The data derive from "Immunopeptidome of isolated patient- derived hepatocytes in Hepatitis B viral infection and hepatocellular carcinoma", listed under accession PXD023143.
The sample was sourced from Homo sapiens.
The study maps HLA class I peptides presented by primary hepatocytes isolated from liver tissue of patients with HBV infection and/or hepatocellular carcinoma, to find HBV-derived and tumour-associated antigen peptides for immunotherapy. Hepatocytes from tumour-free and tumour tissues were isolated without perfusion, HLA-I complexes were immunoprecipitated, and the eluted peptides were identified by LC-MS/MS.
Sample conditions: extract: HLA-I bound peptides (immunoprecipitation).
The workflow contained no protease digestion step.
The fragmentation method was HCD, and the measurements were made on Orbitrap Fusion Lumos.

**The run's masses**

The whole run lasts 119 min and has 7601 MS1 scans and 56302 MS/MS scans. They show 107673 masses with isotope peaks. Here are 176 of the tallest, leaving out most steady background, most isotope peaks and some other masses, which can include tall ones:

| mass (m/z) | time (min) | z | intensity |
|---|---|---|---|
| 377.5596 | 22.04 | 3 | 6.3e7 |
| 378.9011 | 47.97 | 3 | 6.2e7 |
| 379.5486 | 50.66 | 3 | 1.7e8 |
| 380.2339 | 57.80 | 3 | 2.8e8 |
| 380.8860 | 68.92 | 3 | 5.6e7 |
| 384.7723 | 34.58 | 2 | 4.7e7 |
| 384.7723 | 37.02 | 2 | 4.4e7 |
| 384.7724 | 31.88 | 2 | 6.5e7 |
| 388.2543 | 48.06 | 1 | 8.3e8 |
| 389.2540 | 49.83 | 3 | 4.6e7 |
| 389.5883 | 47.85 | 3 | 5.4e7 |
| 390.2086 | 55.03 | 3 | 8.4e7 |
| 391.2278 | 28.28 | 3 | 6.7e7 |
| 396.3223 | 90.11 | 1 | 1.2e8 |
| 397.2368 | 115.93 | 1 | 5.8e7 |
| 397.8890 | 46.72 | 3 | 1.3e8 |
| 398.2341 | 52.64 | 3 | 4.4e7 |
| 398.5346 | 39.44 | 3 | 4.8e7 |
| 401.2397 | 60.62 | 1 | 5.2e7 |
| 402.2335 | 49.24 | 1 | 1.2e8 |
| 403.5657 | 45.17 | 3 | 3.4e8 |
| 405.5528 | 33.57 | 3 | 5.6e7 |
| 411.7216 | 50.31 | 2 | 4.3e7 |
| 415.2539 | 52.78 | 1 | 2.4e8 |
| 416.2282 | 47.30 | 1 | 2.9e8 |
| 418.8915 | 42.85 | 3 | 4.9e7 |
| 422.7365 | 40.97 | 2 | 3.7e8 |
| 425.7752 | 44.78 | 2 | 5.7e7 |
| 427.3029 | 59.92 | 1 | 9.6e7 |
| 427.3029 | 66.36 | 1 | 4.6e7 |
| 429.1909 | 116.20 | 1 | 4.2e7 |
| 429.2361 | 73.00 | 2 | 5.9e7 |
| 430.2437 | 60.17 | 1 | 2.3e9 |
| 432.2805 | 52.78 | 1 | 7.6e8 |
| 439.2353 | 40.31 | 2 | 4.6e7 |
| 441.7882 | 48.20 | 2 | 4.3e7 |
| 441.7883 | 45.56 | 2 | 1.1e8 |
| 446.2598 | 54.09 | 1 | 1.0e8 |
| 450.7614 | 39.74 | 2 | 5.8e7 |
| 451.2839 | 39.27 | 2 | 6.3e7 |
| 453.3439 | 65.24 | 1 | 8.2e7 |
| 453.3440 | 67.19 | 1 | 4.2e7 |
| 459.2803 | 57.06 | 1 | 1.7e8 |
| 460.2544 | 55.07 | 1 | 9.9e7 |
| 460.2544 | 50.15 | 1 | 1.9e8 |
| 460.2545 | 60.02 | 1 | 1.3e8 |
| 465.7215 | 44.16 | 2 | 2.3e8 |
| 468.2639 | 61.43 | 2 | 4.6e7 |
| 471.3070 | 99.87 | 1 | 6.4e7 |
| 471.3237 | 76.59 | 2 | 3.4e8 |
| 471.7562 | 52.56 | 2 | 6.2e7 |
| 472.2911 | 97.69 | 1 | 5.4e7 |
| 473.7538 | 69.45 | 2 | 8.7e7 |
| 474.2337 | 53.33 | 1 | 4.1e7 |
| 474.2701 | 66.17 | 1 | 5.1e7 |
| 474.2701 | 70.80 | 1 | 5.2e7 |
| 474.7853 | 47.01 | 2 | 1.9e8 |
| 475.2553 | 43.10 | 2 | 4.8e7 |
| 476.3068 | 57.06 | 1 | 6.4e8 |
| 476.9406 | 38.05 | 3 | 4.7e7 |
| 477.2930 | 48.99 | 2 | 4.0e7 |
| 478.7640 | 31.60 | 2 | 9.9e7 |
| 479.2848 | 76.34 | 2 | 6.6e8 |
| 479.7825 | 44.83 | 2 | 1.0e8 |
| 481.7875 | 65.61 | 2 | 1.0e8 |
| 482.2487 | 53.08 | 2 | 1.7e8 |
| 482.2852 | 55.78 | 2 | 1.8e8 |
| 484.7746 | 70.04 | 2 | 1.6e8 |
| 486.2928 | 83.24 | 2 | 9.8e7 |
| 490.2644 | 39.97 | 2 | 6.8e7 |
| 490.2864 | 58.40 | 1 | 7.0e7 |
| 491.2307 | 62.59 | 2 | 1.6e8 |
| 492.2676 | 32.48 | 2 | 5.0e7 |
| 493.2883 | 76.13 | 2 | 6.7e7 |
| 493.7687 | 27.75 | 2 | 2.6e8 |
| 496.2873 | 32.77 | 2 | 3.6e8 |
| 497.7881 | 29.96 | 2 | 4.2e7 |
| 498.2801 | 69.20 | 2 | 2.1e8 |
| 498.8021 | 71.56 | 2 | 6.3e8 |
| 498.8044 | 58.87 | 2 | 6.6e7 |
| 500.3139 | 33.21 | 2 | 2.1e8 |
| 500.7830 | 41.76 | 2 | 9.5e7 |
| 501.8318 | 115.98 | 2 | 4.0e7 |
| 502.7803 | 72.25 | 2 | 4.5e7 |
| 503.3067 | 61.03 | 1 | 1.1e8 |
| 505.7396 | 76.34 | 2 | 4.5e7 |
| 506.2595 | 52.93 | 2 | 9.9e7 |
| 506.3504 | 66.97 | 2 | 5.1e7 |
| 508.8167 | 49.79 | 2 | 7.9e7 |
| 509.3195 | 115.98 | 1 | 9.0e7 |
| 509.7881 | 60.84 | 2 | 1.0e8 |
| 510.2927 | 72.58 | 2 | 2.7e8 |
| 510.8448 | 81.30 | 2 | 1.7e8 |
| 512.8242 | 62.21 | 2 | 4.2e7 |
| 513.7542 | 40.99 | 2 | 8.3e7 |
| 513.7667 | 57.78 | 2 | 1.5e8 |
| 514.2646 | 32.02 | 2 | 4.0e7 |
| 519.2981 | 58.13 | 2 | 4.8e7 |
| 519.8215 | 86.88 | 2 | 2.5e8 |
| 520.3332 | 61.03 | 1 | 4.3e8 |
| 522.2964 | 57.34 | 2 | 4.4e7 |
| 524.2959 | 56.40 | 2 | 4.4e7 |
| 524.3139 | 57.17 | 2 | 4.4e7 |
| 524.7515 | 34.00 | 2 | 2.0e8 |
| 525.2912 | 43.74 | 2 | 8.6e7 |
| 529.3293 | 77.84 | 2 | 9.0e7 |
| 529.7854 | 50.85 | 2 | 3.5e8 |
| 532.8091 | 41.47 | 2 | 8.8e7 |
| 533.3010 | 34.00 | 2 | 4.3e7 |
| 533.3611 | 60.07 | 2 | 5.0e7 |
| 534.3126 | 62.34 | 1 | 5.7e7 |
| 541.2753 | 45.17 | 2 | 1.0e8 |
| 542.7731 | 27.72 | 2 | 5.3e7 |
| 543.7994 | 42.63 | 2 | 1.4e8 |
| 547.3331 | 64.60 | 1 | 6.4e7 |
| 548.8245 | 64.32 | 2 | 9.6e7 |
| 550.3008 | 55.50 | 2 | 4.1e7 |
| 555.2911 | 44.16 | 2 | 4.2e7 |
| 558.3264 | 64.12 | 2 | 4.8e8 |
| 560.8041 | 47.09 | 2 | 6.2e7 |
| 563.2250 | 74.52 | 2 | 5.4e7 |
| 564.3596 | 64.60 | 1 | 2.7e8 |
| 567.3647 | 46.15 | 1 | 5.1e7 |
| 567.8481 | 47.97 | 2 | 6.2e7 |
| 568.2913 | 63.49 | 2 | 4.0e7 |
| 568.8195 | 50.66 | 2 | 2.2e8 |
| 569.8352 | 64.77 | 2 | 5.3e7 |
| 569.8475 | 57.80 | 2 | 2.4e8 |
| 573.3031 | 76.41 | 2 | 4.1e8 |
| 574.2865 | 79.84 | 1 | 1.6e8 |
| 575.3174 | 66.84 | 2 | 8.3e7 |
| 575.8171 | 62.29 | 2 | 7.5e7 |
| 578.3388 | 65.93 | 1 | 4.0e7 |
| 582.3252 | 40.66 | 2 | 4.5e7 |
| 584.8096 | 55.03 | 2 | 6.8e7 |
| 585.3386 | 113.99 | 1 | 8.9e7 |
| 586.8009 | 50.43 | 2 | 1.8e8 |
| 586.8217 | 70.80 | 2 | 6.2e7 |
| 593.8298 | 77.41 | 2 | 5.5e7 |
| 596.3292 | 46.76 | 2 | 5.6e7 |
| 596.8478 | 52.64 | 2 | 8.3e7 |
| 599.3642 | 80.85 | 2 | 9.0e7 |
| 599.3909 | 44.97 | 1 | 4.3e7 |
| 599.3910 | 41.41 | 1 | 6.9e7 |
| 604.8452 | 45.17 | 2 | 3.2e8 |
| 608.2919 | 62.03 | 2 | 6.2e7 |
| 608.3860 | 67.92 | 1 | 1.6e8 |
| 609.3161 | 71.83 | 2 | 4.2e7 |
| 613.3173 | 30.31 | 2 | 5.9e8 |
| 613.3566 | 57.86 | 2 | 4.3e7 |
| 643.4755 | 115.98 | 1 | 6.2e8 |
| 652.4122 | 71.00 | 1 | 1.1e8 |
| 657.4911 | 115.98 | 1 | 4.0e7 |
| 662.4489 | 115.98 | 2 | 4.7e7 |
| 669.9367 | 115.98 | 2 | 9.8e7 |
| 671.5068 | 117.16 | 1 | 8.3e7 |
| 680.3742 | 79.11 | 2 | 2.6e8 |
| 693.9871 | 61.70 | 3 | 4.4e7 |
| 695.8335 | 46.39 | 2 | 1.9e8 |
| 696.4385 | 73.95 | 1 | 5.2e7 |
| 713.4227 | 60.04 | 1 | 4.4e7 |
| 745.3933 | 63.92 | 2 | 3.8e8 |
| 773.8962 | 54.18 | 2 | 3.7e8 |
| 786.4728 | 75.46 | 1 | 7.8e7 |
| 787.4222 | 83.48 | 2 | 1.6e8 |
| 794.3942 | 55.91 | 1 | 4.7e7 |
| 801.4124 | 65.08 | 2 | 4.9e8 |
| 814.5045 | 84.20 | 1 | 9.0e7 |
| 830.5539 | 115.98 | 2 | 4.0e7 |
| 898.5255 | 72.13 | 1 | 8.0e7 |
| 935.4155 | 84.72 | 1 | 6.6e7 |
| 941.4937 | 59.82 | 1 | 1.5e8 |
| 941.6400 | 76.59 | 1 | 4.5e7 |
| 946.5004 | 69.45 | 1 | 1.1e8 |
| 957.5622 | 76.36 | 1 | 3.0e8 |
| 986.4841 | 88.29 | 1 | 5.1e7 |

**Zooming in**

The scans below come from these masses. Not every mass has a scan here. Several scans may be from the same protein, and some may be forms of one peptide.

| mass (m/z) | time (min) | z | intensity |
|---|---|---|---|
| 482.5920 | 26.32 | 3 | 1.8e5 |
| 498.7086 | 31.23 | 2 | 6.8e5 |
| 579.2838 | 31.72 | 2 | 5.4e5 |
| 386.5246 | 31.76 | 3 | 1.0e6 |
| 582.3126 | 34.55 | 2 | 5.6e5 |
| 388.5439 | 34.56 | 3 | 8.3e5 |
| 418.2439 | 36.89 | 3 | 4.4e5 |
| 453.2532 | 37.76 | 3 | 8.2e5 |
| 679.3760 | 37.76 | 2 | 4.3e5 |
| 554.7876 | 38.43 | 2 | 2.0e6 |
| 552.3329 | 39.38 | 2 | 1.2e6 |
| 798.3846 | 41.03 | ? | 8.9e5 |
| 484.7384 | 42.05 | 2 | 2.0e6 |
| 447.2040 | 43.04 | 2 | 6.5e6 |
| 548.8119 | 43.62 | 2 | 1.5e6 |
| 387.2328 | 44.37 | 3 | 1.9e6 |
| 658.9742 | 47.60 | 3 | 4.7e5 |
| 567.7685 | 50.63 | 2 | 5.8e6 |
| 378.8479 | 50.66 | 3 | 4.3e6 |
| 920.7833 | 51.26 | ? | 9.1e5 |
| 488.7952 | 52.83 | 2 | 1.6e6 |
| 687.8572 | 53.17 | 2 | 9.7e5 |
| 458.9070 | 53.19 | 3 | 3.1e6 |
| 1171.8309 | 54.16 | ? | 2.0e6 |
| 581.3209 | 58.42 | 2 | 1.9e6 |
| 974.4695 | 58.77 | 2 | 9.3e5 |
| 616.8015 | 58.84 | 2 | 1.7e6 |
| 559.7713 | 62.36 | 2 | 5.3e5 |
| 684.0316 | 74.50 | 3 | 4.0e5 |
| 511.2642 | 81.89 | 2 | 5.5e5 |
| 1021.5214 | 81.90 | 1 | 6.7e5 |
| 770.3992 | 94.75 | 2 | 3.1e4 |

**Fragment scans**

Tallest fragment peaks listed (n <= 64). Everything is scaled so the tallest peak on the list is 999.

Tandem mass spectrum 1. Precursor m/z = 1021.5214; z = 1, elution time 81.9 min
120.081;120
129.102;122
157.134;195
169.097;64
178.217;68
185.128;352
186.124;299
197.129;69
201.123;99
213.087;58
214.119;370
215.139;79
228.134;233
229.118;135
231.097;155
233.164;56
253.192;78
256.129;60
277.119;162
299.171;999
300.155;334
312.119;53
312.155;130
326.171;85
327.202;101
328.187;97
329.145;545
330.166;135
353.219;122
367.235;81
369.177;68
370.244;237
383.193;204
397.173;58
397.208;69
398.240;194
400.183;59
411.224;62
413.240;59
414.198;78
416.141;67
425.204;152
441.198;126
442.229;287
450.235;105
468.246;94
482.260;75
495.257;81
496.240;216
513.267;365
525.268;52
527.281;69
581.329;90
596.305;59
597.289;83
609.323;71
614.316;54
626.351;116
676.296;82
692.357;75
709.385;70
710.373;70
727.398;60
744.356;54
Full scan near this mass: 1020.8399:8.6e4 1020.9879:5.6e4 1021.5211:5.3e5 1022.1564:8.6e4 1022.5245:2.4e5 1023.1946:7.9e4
Peptide matches:
#1 ALNVDLTEF 99%
Annotated peaks:
b3: 299.171
internal-NVD: 329.145
b5: 513.267
b2: 185.128
internal-LNVD: 442.229
a4: 370.244
b5-NH3: 496.240
a2: 157.134
b4: 398.240
y2-H2O: 277.119
internal-DLT: 330.166
internal-DLT-H2O: 312.155
immonium F: 120.081
b6: 626.351
internal-LNV: 327.202
internal-VDL: 328.187
b5-H2O: 495.257
b6-NH3: 609.323
b7-NH3: 710.373
b7-H2O: 709.385
b7: 727.398

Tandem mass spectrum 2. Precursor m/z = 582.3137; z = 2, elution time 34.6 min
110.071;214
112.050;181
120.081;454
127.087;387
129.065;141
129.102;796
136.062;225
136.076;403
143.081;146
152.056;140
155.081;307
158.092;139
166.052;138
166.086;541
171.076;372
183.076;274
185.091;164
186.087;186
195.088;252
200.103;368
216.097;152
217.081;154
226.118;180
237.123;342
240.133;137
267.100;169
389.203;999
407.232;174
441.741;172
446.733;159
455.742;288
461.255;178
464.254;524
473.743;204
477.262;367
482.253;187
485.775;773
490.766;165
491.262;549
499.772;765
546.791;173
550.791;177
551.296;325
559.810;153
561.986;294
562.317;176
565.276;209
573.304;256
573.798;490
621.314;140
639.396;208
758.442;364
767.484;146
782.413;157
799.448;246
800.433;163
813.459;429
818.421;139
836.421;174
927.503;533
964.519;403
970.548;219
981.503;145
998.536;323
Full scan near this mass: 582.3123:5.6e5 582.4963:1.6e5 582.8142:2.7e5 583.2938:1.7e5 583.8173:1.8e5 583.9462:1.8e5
Peptide matches:
#1 AQKRLSENAF 99%
Annotated peaks:
b9^2: 499.772
b9-NH3^2: 491.262
y1: 166.086
b8: 927.503
b8^2: 464.254
precursor-NH3^2: 573.798
immonium F: 120.081
b7: 813.459
y8: 964.519
b2: 200.103
y2: 237.123
b9: 998.536
b8-NH3^2: 455.742
b2-NH3: 183.076
precursor-H2O^2: 573.304
a9: 970.548
internal-NA: 186.087
b7^2: 407.232
y7: 836.421
y9^2: 546.791
b9-H2O^2: 490.766
internal-SE: 217.081
b9-NH3: 981.503
y7-H2O: 818.421
internal-NA-CO: 158.092

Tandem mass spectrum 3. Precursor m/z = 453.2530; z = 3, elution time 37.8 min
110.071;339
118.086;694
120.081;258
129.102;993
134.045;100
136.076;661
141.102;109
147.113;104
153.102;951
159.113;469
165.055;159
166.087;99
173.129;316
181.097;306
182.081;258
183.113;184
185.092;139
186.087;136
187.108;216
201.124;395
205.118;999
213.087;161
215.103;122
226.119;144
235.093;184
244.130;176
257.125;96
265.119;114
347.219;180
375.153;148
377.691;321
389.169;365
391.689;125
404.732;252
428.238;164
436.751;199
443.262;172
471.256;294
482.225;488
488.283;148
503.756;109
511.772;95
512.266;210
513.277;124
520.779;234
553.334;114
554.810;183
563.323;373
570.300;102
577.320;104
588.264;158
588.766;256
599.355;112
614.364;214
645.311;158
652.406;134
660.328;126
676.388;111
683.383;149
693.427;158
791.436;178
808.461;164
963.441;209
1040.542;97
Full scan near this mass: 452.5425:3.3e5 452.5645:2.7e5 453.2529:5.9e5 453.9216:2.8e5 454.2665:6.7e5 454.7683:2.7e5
Peptide matches:
#1 KDNIKAGQQGLSV 99%
Annotated peaks:
y2: 205.118
y1: 118.086
b4: 471.256
b10^2: 520.779
y2-H2O: 187.108
b10-NH3^2: 512.266
b2: 244.130
a4: 443.262
b8^2: 428.238
b2-H2O: 226.119
b5: 599.355
b11^2: 577.320
b10: 1040.542
internal-AGQ: 257.125
b10-H2O^2: 511.772

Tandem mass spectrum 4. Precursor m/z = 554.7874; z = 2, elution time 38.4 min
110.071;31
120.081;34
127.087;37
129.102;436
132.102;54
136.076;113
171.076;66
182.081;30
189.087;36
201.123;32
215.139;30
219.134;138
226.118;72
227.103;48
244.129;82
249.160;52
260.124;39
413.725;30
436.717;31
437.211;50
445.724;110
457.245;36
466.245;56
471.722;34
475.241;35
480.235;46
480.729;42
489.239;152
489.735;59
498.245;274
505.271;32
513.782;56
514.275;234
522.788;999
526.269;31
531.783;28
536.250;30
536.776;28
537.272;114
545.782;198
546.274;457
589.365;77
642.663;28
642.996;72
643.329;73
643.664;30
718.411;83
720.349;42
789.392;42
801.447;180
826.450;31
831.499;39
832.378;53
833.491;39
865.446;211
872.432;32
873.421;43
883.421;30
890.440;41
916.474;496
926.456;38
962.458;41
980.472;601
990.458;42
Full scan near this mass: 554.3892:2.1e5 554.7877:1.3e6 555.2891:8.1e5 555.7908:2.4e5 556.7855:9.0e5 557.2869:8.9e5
Peptide matches:
#1 KDM[+15.9949]ERLTSL 99%
Annotated peaks:
precursor-CH4SO^2: 522.788
y8: 980.472
y8-CH4SO: 916.474
precursor-NH3^2: 546.274
y7: 865.446
precursor-H2O^2: 545.782
y7-CH4SO: 801.447
b8^2: 489.239
y2: 219.134
b7^2: 445.724
y6: 718.411
b2: 244.129
y5: 589.365
b2-H2O: 226.118
y1: 132.102
b7-NH3^2: 437.211
b2-NH3: 227.103
b8-H2O^2: 480.235
b7-NH3: 873.421
b8-NH3^2: 480.729
b6: 789.392
y8-H2O: 962.458
b7: 890.440
b7-H2O: 872.432
y2-H2O: 201.123
b7-H2O^2: 436.717

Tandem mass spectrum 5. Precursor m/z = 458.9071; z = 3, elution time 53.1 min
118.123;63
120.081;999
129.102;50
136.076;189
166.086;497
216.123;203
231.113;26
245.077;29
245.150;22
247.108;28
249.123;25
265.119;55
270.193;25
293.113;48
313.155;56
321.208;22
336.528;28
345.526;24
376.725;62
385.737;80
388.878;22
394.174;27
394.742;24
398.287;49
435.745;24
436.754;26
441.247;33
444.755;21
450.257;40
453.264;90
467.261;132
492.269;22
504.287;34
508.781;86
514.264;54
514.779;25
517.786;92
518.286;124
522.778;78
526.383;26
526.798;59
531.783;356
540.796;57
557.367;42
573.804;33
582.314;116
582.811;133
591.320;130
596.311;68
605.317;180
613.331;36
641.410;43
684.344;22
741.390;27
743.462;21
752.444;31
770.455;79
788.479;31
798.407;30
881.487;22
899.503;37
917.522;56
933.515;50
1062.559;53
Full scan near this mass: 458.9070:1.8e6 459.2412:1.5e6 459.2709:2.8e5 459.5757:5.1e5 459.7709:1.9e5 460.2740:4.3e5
Peptide matches:
#1 RLKKDEYEFF 99%
Annotated peaks:
immonium F: 120.081
y1: 166.086
b8^2: 531.783
immonium Y: 136.076
b9^2: 605.317
b7^2: 467.261
b6: 770.455
b8-H2O^2: 522.778
b9-H2O^2: 596.311
b6-H2O^2: 376.725
y2: 313.155
internal-EY-CO: 265.119
b8: 1062.559
b7: 933.515
b3: 398.287
internal-EY: 293.113
b5: 641.410
b6-H2O: 752.444
internal-DE: 245.077
b4: 526.383
b2: 270.193
b5^2: 321.208

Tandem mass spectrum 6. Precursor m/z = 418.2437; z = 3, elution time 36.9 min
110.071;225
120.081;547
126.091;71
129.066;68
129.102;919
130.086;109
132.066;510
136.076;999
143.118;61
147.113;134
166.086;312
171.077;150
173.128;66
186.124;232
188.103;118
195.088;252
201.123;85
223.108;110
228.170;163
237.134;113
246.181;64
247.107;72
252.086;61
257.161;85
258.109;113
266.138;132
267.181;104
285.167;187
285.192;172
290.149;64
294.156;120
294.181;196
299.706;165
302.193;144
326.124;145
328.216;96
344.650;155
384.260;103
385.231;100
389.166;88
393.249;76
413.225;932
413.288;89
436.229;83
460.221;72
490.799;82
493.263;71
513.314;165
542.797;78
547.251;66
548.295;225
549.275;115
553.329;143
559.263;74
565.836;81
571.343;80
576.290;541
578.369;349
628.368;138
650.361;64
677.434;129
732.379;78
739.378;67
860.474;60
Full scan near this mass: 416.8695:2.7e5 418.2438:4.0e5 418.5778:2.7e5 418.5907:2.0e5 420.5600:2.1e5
Peptide matches:
#1 RQQYVGKVKF 99%
Annotated peaks:
immonium Y: 136.076
b3: 413.225
immonium F: 120.081
b4: 576.290
y5: 578.369
y1: 166.086
a4: 548.295
y2: 294.181
b2: 285.167
internal-VGK: 285.192
y6: 677.434
internal-VGKV: 384.260
a3: 385.231
internal-GKVK: 413.288
b6: 732.379
y3: 393.249
b4-NH3: 559.263
b7: 860.474

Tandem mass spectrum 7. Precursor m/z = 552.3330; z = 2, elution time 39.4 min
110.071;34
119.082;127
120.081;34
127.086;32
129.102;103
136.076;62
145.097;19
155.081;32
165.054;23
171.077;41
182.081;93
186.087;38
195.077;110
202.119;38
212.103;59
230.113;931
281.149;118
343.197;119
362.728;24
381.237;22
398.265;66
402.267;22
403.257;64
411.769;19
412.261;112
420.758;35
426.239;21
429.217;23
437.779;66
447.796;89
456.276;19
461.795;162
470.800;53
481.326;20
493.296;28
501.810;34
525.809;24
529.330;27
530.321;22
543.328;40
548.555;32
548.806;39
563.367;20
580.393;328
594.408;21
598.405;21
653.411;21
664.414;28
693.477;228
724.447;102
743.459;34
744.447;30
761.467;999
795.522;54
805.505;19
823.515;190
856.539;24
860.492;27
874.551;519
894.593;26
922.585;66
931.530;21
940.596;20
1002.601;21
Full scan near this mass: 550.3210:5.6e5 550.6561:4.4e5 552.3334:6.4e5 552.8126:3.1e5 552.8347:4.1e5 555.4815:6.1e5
Peptide matches:
#1 TQIPRKVVY 99%
Annotated peaks:
y6: 761.467
b2: 230.113
y7: 874.551
internal-PRKVV: 580.393
b7: 823.515
b8^2: 461.795
b3: 343.197
y2: 281.149
b7^2: 412.261
b6: 724.447
y1: 182.081
y7^2: 437.779
b8: 922.585
b7-H2O^2: 403.257
immonium Y: 136.076
b2-H2O: 212.103
a7: 795.522
precursor-H2O^2: 543.328
a2: 202.119
y8^2: 501.810
y6-NH3: 744.447
y8-NH3^2: 493.296
y5: 664.414
a8: 894.593
b6^2: 362.728
y6^2: 381.237
y8: 1002.601
internal-PRKV: 481.326
b7-H2O: 805.505

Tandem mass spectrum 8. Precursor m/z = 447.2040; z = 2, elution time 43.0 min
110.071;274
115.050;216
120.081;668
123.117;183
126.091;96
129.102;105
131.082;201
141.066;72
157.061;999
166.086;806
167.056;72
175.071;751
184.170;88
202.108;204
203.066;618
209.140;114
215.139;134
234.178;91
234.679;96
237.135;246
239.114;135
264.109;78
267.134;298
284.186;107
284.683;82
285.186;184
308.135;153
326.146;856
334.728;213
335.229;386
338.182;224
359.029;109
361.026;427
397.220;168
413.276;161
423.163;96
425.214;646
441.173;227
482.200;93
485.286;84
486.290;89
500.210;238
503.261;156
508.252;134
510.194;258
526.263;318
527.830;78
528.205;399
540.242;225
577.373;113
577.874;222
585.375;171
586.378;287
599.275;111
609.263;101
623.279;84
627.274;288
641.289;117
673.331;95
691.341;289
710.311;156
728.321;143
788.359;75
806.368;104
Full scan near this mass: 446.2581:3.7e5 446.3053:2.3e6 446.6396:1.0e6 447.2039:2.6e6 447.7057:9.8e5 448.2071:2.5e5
Peptide matches:
#1 SDSTHVTF 99%
Annotated peaks:
internal-STH: 326.146
y1: 166.086
a2: 175.071
immonium F: 120.081
internal-STHV: 425.214
b2: 203.066
b5: 528.205
y2: 267.134
y6: 691.341
b6: 627.274
immonium H: 110.071
b5-H2O: 510.194
a5: 500.210
internal-DSTH: 441.173
internal-THV: 338.182
y4: 503.261
b7-H2O: 710.311
internal-STH-H2O: 308.135
b7: 728.321
a6: 599.275
y7: 806.368
b6-H2O: 609.263
y6-H2O: 673.331
y7-H2O: 788.359

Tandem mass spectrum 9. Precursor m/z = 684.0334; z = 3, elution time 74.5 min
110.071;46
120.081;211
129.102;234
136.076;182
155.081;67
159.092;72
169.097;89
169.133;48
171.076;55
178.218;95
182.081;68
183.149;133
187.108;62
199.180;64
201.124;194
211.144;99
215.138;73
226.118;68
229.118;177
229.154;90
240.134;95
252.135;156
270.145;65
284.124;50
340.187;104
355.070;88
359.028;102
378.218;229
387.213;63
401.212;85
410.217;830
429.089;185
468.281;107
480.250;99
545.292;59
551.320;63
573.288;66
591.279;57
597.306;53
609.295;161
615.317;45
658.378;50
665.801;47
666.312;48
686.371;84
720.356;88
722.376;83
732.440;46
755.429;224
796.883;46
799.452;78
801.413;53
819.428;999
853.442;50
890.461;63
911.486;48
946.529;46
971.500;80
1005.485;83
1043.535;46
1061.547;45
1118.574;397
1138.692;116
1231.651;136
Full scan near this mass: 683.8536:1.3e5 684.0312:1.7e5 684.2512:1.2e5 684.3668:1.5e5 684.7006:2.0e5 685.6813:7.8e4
Peptide matches:
#1 VEDTKILFDGIPLEKM[+15.9949]SV 99%
Annotated peaks:
y7: 819.428
y7^2: 410.217
b10: 1118.574
y7-CH4SO^2: 378.218
y7-CH4SO: 755.429
immonium F: 120.081
a2: 201.124
b2: 229.118
y5: 609.295
b11: 1231.651
internal-IP-CO: 183.149
internal-PLEK: 468.281
internal-PLE: 340.187
y4: 480.250
internal-IP: 211.144
y7-H2O^2: 401.212
b6: 686.371
y6: 722.376
b7: 799.452
b5: 573.288
y2-H2O: 187.108
a5: 545.292
y5-H2O: 591.279
y7-H2O: 801.413
a6: 658.378
y16^2: 911.486
b8: 946.529
b9-H2O: 1043.535
internal-PLEKM[+15.9949]: 615.317
b9: 1061.547

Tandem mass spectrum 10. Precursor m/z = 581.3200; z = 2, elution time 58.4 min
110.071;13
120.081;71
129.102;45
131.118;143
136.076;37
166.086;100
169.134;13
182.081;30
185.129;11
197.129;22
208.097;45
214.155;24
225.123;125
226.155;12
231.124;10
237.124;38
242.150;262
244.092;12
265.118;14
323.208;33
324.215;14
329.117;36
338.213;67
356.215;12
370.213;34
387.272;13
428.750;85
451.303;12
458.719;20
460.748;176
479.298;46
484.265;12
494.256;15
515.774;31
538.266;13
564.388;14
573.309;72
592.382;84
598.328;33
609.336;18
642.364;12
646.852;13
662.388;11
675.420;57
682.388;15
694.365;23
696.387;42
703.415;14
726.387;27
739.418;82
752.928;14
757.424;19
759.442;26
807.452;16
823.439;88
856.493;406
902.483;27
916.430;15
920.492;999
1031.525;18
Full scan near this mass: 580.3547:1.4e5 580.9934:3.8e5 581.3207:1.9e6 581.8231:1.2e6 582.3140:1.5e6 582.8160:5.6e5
Peptide matches:
#1 IQPPKGVLM[+15.9949]Y 99%
Annotated peaks:
y8: 920.492
y8-CH4SO: 856.493
b2: 242.150
y8^2: 460.748
b2-NH3: 225.123
y7: 823.439
y8-CH4SO^2: 428.750
internal-PPKGVL: 592.382
internal-PPKGV: 479.298
immonium Y: 136.076
y2: 329.117
internal-PPK: 323.208
y1: 182.081
y6: 726.387
y7-CH4SO: 759.442
a2: 214.155
y9-NH3: 1031.525
b7-NH3: 703.415
y2-CH4SO: 265.118
internal-PKGVLM[+15.9949]: 642.364
internal-PK: 226.155
y6-CH4SO: 662.388

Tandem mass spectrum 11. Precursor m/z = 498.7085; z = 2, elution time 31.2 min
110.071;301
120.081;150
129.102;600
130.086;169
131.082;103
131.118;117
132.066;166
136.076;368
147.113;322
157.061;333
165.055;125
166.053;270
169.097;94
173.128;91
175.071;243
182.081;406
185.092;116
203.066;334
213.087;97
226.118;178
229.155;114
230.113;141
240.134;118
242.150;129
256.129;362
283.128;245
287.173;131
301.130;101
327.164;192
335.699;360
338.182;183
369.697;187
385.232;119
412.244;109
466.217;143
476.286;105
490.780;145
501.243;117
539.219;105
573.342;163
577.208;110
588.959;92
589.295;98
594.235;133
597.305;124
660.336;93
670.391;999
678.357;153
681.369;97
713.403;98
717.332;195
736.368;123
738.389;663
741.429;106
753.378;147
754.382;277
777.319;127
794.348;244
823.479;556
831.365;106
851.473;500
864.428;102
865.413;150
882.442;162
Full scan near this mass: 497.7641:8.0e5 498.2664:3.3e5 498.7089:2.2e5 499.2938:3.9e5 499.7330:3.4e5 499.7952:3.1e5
Peptide matches:
#1 SDSIHYQM[+15.9949] 90%
Annotated peaks:
immonium Y: 136.076
b2: 203.066
immonium H: 110.071
y1: 166.053
y6: 794.348
a2: 175.071
y2-CH4SO: 230.113
y4: 594.235
y6-NH3: 777.319
y4-NH3: 577.208
b7: 831.365

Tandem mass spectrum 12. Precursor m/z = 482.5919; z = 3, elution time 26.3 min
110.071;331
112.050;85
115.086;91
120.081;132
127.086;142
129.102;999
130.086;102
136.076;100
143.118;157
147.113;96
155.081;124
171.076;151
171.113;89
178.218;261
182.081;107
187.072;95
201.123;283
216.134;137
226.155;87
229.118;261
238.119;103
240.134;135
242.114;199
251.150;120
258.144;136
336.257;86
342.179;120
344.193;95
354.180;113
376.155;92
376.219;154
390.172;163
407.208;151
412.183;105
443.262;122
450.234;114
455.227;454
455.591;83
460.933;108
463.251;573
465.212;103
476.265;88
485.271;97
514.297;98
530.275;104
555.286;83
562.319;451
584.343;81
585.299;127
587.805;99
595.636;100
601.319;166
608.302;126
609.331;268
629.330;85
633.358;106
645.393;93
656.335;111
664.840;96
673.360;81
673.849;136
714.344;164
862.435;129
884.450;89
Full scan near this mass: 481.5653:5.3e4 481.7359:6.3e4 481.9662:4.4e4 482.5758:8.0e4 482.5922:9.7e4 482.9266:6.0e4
Peptide matches:
#1 VEKQVNDAVSKGAT 99%
Annotated peaks:
y5: 463.251
y6: 562.319
a2: 201.123
y12^2: 609.331
b2: 229.118
y4: 376.219
b7^2: 407.208
y13^2: 673.849
internal-AVS: 258.144
internal-AVS-H2O: 240.134
y9: 862.435
internal-QVN: 342.179
y7: 633.358
b4: 485.271
y13-H2O^2: 664.840
internal-SKGA: 344.193
b8: 884.450
b5: 584.343

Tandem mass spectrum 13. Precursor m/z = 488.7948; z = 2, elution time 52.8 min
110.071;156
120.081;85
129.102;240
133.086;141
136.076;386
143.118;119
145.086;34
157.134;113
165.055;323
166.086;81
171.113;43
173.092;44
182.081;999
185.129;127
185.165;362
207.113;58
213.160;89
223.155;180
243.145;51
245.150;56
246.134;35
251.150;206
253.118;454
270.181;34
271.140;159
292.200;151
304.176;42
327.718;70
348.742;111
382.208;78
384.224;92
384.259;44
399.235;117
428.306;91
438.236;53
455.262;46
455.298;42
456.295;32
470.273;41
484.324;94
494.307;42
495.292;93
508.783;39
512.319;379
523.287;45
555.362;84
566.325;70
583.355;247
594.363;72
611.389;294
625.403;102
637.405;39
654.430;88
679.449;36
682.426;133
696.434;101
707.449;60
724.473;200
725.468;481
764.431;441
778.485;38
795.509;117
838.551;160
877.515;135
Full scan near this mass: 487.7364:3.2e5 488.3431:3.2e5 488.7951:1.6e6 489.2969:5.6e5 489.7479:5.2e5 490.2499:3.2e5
Peptide matches:
#1 VLKNGVLAY 99%
Annotated peaks:
y1: 182.081
y2: 253.118
y7: 764.431
immonium Y: 136.076
b5: 512.319
a2: 185.165
b6: 611.389
b7: 724.473
internal-NGV: 271.140
y8: 877.515
internal-LA: 185.129
internal-KNGV: 399.235
b8: 795.509
internal-LA-CO: 157.134
a5: 484.324
b5-NH3: 495.292
internal-NGVL: 384.224
b2: 213.160
b6-NH3: 594.363
b7-NH3: 707.449
internal-KN: 243.145
b4: 455.298
b5-H2O: 494.307
b8-NH3: 778.485
internal-GVL: 270.181

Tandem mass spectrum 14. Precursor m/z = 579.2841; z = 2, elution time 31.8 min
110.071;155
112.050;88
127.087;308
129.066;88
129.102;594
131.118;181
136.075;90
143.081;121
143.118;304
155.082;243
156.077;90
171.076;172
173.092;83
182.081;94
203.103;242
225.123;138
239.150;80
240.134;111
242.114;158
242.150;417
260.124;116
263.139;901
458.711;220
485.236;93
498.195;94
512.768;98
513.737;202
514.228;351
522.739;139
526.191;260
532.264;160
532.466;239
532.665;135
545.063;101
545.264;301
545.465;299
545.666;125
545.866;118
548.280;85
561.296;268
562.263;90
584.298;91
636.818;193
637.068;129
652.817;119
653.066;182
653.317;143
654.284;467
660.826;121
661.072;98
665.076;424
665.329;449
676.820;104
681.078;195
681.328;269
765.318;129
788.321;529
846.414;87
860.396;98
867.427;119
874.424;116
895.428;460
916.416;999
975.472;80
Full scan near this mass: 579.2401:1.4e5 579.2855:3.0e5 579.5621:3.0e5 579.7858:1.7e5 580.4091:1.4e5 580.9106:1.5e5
Peptide matches:
#1 IQKSDEGHPF 90%
Annotated peaks:
y8: 916.416
y2: 263.139
y7: 788.321
b8: 895.428
b2: 242.150
y9-NH3^2: 514.228
y8^2: 458.711
y9-H2O^2: 513.737
immonium H: 110.071
y9^2: 522.739
b2-NH3: 225.123
a8: 867.427

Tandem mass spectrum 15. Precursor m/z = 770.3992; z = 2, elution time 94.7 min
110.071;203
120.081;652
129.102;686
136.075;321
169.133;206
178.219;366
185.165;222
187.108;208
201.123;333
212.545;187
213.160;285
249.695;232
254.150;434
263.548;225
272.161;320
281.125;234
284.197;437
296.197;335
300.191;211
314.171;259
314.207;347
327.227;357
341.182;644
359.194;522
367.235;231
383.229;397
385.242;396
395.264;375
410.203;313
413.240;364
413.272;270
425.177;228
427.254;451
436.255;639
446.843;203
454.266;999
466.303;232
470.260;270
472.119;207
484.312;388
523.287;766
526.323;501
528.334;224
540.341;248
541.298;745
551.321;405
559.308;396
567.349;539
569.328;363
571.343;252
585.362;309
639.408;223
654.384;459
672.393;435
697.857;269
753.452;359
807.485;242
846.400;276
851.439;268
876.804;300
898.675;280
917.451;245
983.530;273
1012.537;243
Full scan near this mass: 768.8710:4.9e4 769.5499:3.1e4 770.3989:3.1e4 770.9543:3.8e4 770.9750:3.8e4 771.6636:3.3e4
Peptide matches: unknown

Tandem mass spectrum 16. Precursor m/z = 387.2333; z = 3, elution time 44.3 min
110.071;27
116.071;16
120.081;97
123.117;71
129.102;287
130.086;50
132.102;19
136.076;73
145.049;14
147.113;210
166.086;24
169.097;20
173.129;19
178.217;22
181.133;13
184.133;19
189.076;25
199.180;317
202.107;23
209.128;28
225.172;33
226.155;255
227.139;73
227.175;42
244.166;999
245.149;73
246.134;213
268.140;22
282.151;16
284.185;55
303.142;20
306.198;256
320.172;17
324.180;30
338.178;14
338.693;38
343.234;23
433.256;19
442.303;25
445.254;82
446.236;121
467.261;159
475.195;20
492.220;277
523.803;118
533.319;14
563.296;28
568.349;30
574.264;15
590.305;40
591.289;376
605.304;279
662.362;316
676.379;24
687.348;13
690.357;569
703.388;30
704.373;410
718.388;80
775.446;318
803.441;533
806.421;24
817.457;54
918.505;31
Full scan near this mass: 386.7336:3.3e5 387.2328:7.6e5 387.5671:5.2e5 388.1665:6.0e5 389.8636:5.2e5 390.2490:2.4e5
Peptide matches:
#1 LLYRGDVVPK 99%
Annotated peaks:
y2: 244.166
a2: 199.180
y1-H2O: 129.102
internal-YRGD: 492.220
y2-H2O: 226.155
y1: 147.113
y8^2: 467.261
y9^2: 523.803
b6: 718.388
immonium Y: 136.076
y2-NH3: 227.139
b7: 817.457
y1-NH3: 130.086
b2: 227.175
y4: 442.303
y3: 343.234
internal-LYR: 433.256

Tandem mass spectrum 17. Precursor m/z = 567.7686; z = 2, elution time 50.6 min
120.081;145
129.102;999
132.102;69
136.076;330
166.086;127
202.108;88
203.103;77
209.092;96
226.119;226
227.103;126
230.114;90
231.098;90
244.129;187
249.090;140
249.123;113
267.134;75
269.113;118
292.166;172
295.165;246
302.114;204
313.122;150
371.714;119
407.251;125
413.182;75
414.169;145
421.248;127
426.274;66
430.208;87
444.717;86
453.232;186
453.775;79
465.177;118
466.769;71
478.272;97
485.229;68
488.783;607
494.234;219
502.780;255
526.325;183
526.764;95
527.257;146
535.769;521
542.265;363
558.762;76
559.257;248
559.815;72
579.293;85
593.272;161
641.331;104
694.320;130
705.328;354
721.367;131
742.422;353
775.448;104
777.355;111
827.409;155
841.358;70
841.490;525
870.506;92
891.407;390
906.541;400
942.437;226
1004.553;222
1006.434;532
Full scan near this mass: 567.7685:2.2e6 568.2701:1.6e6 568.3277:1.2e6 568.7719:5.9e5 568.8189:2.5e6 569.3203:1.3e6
Peptide matches:
#1 KDWYKTM[+15.9949]F 99%
Annotated peaks:
y7: 1006.434
precursor-CH4SO^2: 535.769
y6: 891.407
y4: 542.265
y5: 705.328
immonium Y: 136.076
precursor-NH3^2: 559.257
b2-H2O: 226.119
y7-CH4SO: 942.437
b2: 244.129
b4: 593.272
y6-CH4SO: 827.409
y2: 313.122
immonium F: 120.081
y3: 414.169
b5: 721.367
y1: 166.086
b2-NH3: 227.103
internal-DWY: 465.177
y2-CH4SO: 249.123
y5-CH4SO: 641.331
b3: 430.208
internal-WYKT: 579.293
precursor-H2O^2: 558.762
b3-NH3: 413.182
b7^2: 485.229
Probably mixed in: TQKRLDVYL, 2+, precursor 568.33. Ions: y1 132.102, b2 230.114, y2 295.165, b6 742.422, b7 841.490, y7 906.541, b8 1004.553

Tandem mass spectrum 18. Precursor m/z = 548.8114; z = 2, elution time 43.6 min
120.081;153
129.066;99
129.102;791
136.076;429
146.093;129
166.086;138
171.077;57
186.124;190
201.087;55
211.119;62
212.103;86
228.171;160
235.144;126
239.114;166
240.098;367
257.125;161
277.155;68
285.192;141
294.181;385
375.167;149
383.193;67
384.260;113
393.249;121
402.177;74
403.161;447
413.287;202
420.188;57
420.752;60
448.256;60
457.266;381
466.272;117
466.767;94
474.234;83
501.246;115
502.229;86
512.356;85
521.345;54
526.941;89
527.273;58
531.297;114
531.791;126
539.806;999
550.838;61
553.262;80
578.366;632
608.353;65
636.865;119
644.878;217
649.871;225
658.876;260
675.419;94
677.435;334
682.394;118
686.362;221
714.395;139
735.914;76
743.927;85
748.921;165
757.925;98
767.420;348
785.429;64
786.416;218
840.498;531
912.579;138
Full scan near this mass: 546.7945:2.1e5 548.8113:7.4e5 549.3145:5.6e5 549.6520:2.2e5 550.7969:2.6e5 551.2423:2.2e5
Compared with scan 6, this peptide measures about 156.10 Da lighter. Recurring here: that scan's y1, y2, y3, y5 and y6. Moved by the same mass: scan 6's b3 to 257.125 (b2 here), b4 to 420.188 (b3 here).
Peptide matches:
#1 QQYVGKVKF 99%
Annotated peaks:
precursor-H2O^2: 539.806
y5: 578.366
y7: 840.498
b3-NH3: 403.161
immonium Y: 136.076
y2: 294.181
b8-H2O^2: 457.266
b2-NH3: 240.098
y6: 677.435
b6-H2O: 686.362
b7-NH3: 786.416
internal-GKVK: 413.287
internal-GK: 186.124
b2-H2O: 239.114
b2: 257.125
internal-KV: 228.171
immonium F: 120.081
internal-VGK: 285.192
y1: 166.086
y3: 393.249
b8^2: 466.272
b4-H2O: 501.246
internal-VGKV: 384.260
b4-NH3: 502.229
b3-H2O: 402.177
y2-NH3: 277.155
b7-H2O: 785.429
internal-YVGK: 448.256
y7^2: 420.752
b3: 420.188
y4: 521.345

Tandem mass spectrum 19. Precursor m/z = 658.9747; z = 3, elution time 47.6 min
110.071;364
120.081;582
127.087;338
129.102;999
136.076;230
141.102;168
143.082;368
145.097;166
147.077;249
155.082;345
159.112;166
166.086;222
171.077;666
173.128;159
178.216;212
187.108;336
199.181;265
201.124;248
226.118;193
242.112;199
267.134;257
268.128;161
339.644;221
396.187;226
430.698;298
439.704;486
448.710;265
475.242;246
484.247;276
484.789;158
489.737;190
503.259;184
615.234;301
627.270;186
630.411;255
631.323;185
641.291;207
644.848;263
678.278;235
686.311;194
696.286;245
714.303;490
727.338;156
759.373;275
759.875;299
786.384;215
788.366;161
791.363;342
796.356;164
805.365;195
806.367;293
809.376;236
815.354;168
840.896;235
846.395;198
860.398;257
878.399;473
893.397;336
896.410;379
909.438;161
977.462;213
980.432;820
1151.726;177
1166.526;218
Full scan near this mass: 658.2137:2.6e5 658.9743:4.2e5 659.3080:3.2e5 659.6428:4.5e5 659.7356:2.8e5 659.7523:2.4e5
Against scan 8, the neutral mass is about 1081.51 Da heavier. Recurring here: scan 8's y1, y2, y4 and y7.
Peptide matches:
#1 EGKEHDLSVSSDSTHVTF 99%
Annotated peaks:
y9: 980.432
immonium F: 120.081
b8-H2O^2: 439.704
b8-H2O: 878.399
b8: 896.410
immonium H: 110.071
b7-H2O: 791.363
y8: 893.397
internal-SV: 187.108
y7: 806.367
b8^2: 448.710
y2: 267.134
internal-LS: 201.124
b6: 696.286
b7: 809.376
b6-H2O: 678.278
b7-H2O^2: 396.187
y1: 166.086
b6-H2O^2: 339.644
y11: 1166.526
b9-H2O: 977.462
b15^2: 805.365
b13^2: 686.311
b9-NH3^2: 489.737
y4: 503.259
internal-SV-CO: 159.112
b15-H2O^2: 796.356
y7-H2O: 788.366
internal-LS-CO: 173.128

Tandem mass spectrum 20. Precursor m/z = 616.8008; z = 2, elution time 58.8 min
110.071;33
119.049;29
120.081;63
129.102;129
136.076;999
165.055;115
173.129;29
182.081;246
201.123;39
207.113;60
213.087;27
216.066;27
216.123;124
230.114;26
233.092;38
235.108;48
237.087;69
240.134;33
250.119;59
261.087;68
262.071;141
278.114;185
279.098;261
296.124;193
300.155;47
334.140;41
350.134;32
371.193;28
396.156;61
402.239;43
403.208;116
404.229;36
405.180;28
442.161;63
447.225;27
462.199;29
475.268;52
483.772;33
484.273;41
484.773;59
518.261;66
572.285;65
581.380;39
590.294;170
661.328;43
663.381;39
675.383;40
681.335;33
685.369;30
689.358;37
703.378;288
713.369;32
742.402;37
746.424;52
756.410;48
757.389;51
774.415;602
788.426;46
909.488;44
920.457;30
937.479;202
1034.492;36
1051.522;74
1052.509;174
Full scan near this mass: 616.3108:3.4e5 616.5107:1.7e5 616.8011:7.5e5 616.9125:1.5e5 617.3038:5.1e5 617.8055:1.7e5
Peptide matches:
#1 KQFADIAYNY 99%
Annotated peaks:
immonium Y: 136.076
b7: 774.415
b6: 703.378
y2-NH3: 279.098
y1: 182.081
b8: 937.479
y2: 296.124
y2-H2O: 278.114
b5: 590.294
b9: 1051.522
b5-H2O: 572.285
y3-NH3: 442.161
immonium F: 120.081
internal-AY-CO: 207.113
b4: 475.268
a7: 746.424
b7-NH3: 757.389
b7-H2O: 756.410
internal-AY: 235.108
internal-ADI: 300.155
a8: 909.488
internal-FAD: 334.140
a6: 675.383
b3: 404.229
b9-NH3: 1034.492
b2-NH3: 240.134
b8-NH3: 920.457
b6-H2O: 685.369
internal-QFAD: 462.199
internal-ADIA: 371.193
internal-FADI: 447.225

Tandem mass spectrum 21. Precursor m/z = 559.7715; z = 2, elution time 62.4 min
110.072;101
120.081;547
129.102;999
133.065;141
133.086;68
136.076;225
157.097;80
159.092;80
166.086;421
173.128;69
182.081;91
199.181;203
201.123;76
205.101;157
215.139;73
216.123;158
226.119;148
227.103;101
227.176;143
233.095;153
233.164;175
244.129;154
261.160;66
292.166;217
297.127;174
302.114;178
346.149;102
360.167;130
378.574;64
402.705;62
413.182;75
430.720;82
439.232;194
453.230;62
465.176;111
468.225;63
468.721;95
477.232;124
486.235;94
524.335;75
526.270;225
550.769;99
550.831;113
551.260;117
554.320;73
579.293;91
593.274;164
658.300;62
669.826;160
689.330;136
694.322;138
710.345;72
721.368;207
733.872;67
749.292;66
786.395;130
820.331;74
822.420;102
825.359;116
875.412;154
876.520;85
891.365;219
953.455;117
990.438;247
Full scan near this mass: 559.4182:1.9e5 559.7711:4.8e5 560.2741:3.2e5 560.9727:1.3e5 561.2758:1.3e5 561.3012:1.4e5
Compared with scan 17, the neutral mass is about 15.99 Da lighter. The peaks in common include that scan's b2, b4, b5 and y1. Shifted by that mass, divided by the ion's charge: scan 17's b7^2 to 477.232, y2 to 297.127, y4 to 526.270, y5 to 689.330, y6 to 875.412.
Peptide matches:
#1 KDWYKTMF 99%
Annotated peaks:
immonium F: 120.081
y1: 166.086
y7: 990.438
immonium Y: 136.076
y4: 526.270
internal-YK: 292.166
b5: 721.368
internal-DW: 302.114
y2: 297.127
b4: 593.274
internal-TM-CO: 205.101
b2: 244.129
y6: 875.412
internal-TM: 233.095
b2-H2O: 226.119
y5: 689.330
b7^2: 477.232
precursor-NH3^2: 551.260
b7: 953.455
internal-DWY: 465.176
b6: 822.420
b2-NH3: 227.103
precursor-H2O^2: 550.769
b7-NH3^2: 468.721
internal-WYKT: 579.293
immonium W: 159.092
b3-NH3: 413.182
b7-H2O^2: 468.225
b6-H2O^2: 402.705

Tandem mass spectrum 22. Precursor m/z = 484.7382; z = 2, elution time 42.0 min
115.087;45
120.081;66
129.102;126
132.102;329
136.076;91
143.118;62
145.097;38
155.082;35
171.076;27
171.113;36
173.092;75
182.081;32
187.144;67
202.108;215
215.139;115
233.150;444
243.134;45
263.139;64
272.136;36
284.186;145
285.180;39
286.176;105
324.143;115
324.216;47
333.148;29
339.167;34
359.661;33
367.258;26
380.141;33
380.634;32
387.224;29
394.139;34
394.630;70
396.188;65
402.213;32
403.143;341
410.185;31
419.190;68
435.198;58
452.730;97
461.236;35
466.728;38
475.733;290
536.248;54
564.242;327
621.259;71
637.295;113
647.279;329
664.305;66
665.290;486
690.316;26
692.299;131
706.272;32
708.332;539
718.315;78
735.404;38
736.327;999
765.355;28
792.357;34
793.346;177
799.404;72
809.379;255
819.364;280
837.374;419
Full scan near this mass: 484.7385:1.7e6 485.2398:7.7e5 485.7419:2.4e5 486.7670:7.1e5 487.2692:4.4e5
Peptide matches:
#1 RDYETATL 99%
Annotated peaks:
b6: 736.327
a6: 708.332
b5: 665.290
y2: 233.150
b7: 837.374
b5-H2O: 647.279
y1: 132.102
b4: 564.242
precursor-H2O^2: 475.733
b7-H2O: 819.364
a7: 809.379
b5-H2O^2: 324.143
y2-H2O: 215.139
a5: 637.295
y3-H2O: 286.176
immonium Y: 136.076
b6-H2O: 718.315
internal-TA: 173.092
b7^2: 419.190
b3: 435.198
a4: 536.248
internal-TA-CO: 145.097
b2: 272.136
internal-TA-H2O: 155.082
b6-H2O^2: 359.661
b7-H2O^2: 410.185
y4-H2O: 387.224
b5^2: 333.148

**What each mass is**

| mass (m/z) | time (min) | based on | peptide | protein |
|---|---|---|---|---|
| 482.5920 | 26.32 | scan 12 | VEKQVNDAVSKGAT | ALDH5A1 |
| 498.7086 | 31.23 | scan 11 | SDSIHYQM[+15.9949] | EMC1 |
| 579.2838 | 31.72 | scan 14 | IQKSDEGHPF | RTN4 |
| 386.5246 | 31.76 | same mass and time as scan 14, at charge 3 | IQKSDEGHPF | RTN4 |
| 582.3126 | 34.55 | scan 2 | AQKRLSENAF | SON |
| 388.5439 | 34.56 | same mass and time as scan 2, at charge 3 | AQKRLSENAF | SON |
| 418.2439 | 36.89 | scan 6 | RQQYVGKVKF | EMC1 |
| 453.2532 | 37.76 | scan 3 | KDNIKAGQQGLSV | MMUT |
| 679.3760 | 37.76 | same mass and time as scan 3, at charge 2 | KDNIKAGQQGLSV | MMUT |
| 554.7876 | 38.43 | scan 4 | KDM[+15.9949]ERLTSL | SON |
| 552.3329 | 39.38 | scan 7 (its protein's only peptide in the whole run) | TQIPRKVVY | PACS1 (rests on one peptide) |
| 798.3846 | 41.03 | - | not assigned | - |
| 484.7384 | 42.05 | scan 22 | RDYETATL | ACTN4 |
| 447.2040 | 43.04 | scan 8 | SDSTHVTF | OSBPL8 |
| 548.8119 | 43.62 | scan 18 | QQYVGKVKF | EMC1 |
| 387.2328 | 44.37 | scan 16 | LLYRGDVVPK | TUBA1A (or a close relative) |
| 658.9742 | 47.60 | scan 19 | EGKEHDLSVSSDSTHVTF | OSBPL8 |
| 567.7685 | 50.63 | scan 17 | KDWYKTM[+15.9949]F | SORBS1 (or a close relative) |
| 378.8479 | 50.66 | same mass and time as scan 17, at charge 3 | KDWYKTM[+15.9949]F | SORBS1 (or a close relative) |
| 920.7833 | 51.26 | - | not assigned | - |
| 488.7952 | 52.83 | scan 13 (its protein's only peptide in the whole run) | VLKNGVLAY | TLCD4 (rests on one peptide) |
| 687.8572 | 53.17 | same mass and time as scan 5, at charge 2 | RLKKDEYEFF | PAH |
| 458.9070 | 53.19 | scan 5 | RLKKDEYEFF | PAH |
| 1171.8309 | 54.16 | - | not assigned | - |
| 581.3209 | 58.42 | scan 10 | IQPPKGVLM[+15.9949]Y | PSMC3 |
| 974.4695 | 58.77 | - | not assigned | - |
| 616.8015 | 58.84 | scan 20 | KQFADIAYNY | PAH |
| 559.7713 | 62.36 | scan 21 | KDWYKTMF | SORBS1 (or a close relative) |
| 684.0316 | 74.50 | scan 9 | VEDTKILFDGIPLEKM[+15.9949]SV | MMUT |
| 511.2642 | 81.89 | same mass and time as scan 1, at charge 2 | ALNVDLTEF | TUBA1A (or a close relative) |
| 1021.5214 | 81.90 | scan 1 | ALNVDLTEF | TUBA1A (or a close relative) |
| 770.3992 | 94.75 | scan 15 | not assigned | - |

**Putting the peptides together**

- Scans 1 and 16: 2 peptides of Tubulin alpha-1A chain (TUBA1A, Q71U36). These scans cover residues 247-255 and 317-326 of its 451 residues. Each could also come from a close relative.
- Scans 2 and 4: 2 peptides of Protein SON (SON, P18583). These scans cover residues 1740-1748 and 2233-2242 of its 2426 residues.
- Scans 3 and 9: 2 peptides of Methylmalonyl-CoA mutase, mitochondrial (MMUT, P22033). These scans cover residues 124-136 and 167-184 of its 750 residues.
- Scans 5 and 20: 2 peptides of Phenylalanine-4-hydroxylase (PAH, P00439). These scans cover residues 71-80 and 159-168 of its 452 residues.
- Scans 6, 11 and 18: 3 peptides of ER membrane protein complex subunit 1 (EMC1, Q8N766). These scans cover residues 33-42 and 170-177 of its 993 residues.
- Scans 8 and 19: 2 peptides of Oxysterol-binding protein-related protein 8 (OSBPL8, Q9BZF1). These scans cover residues 277-294 of its 889 residues.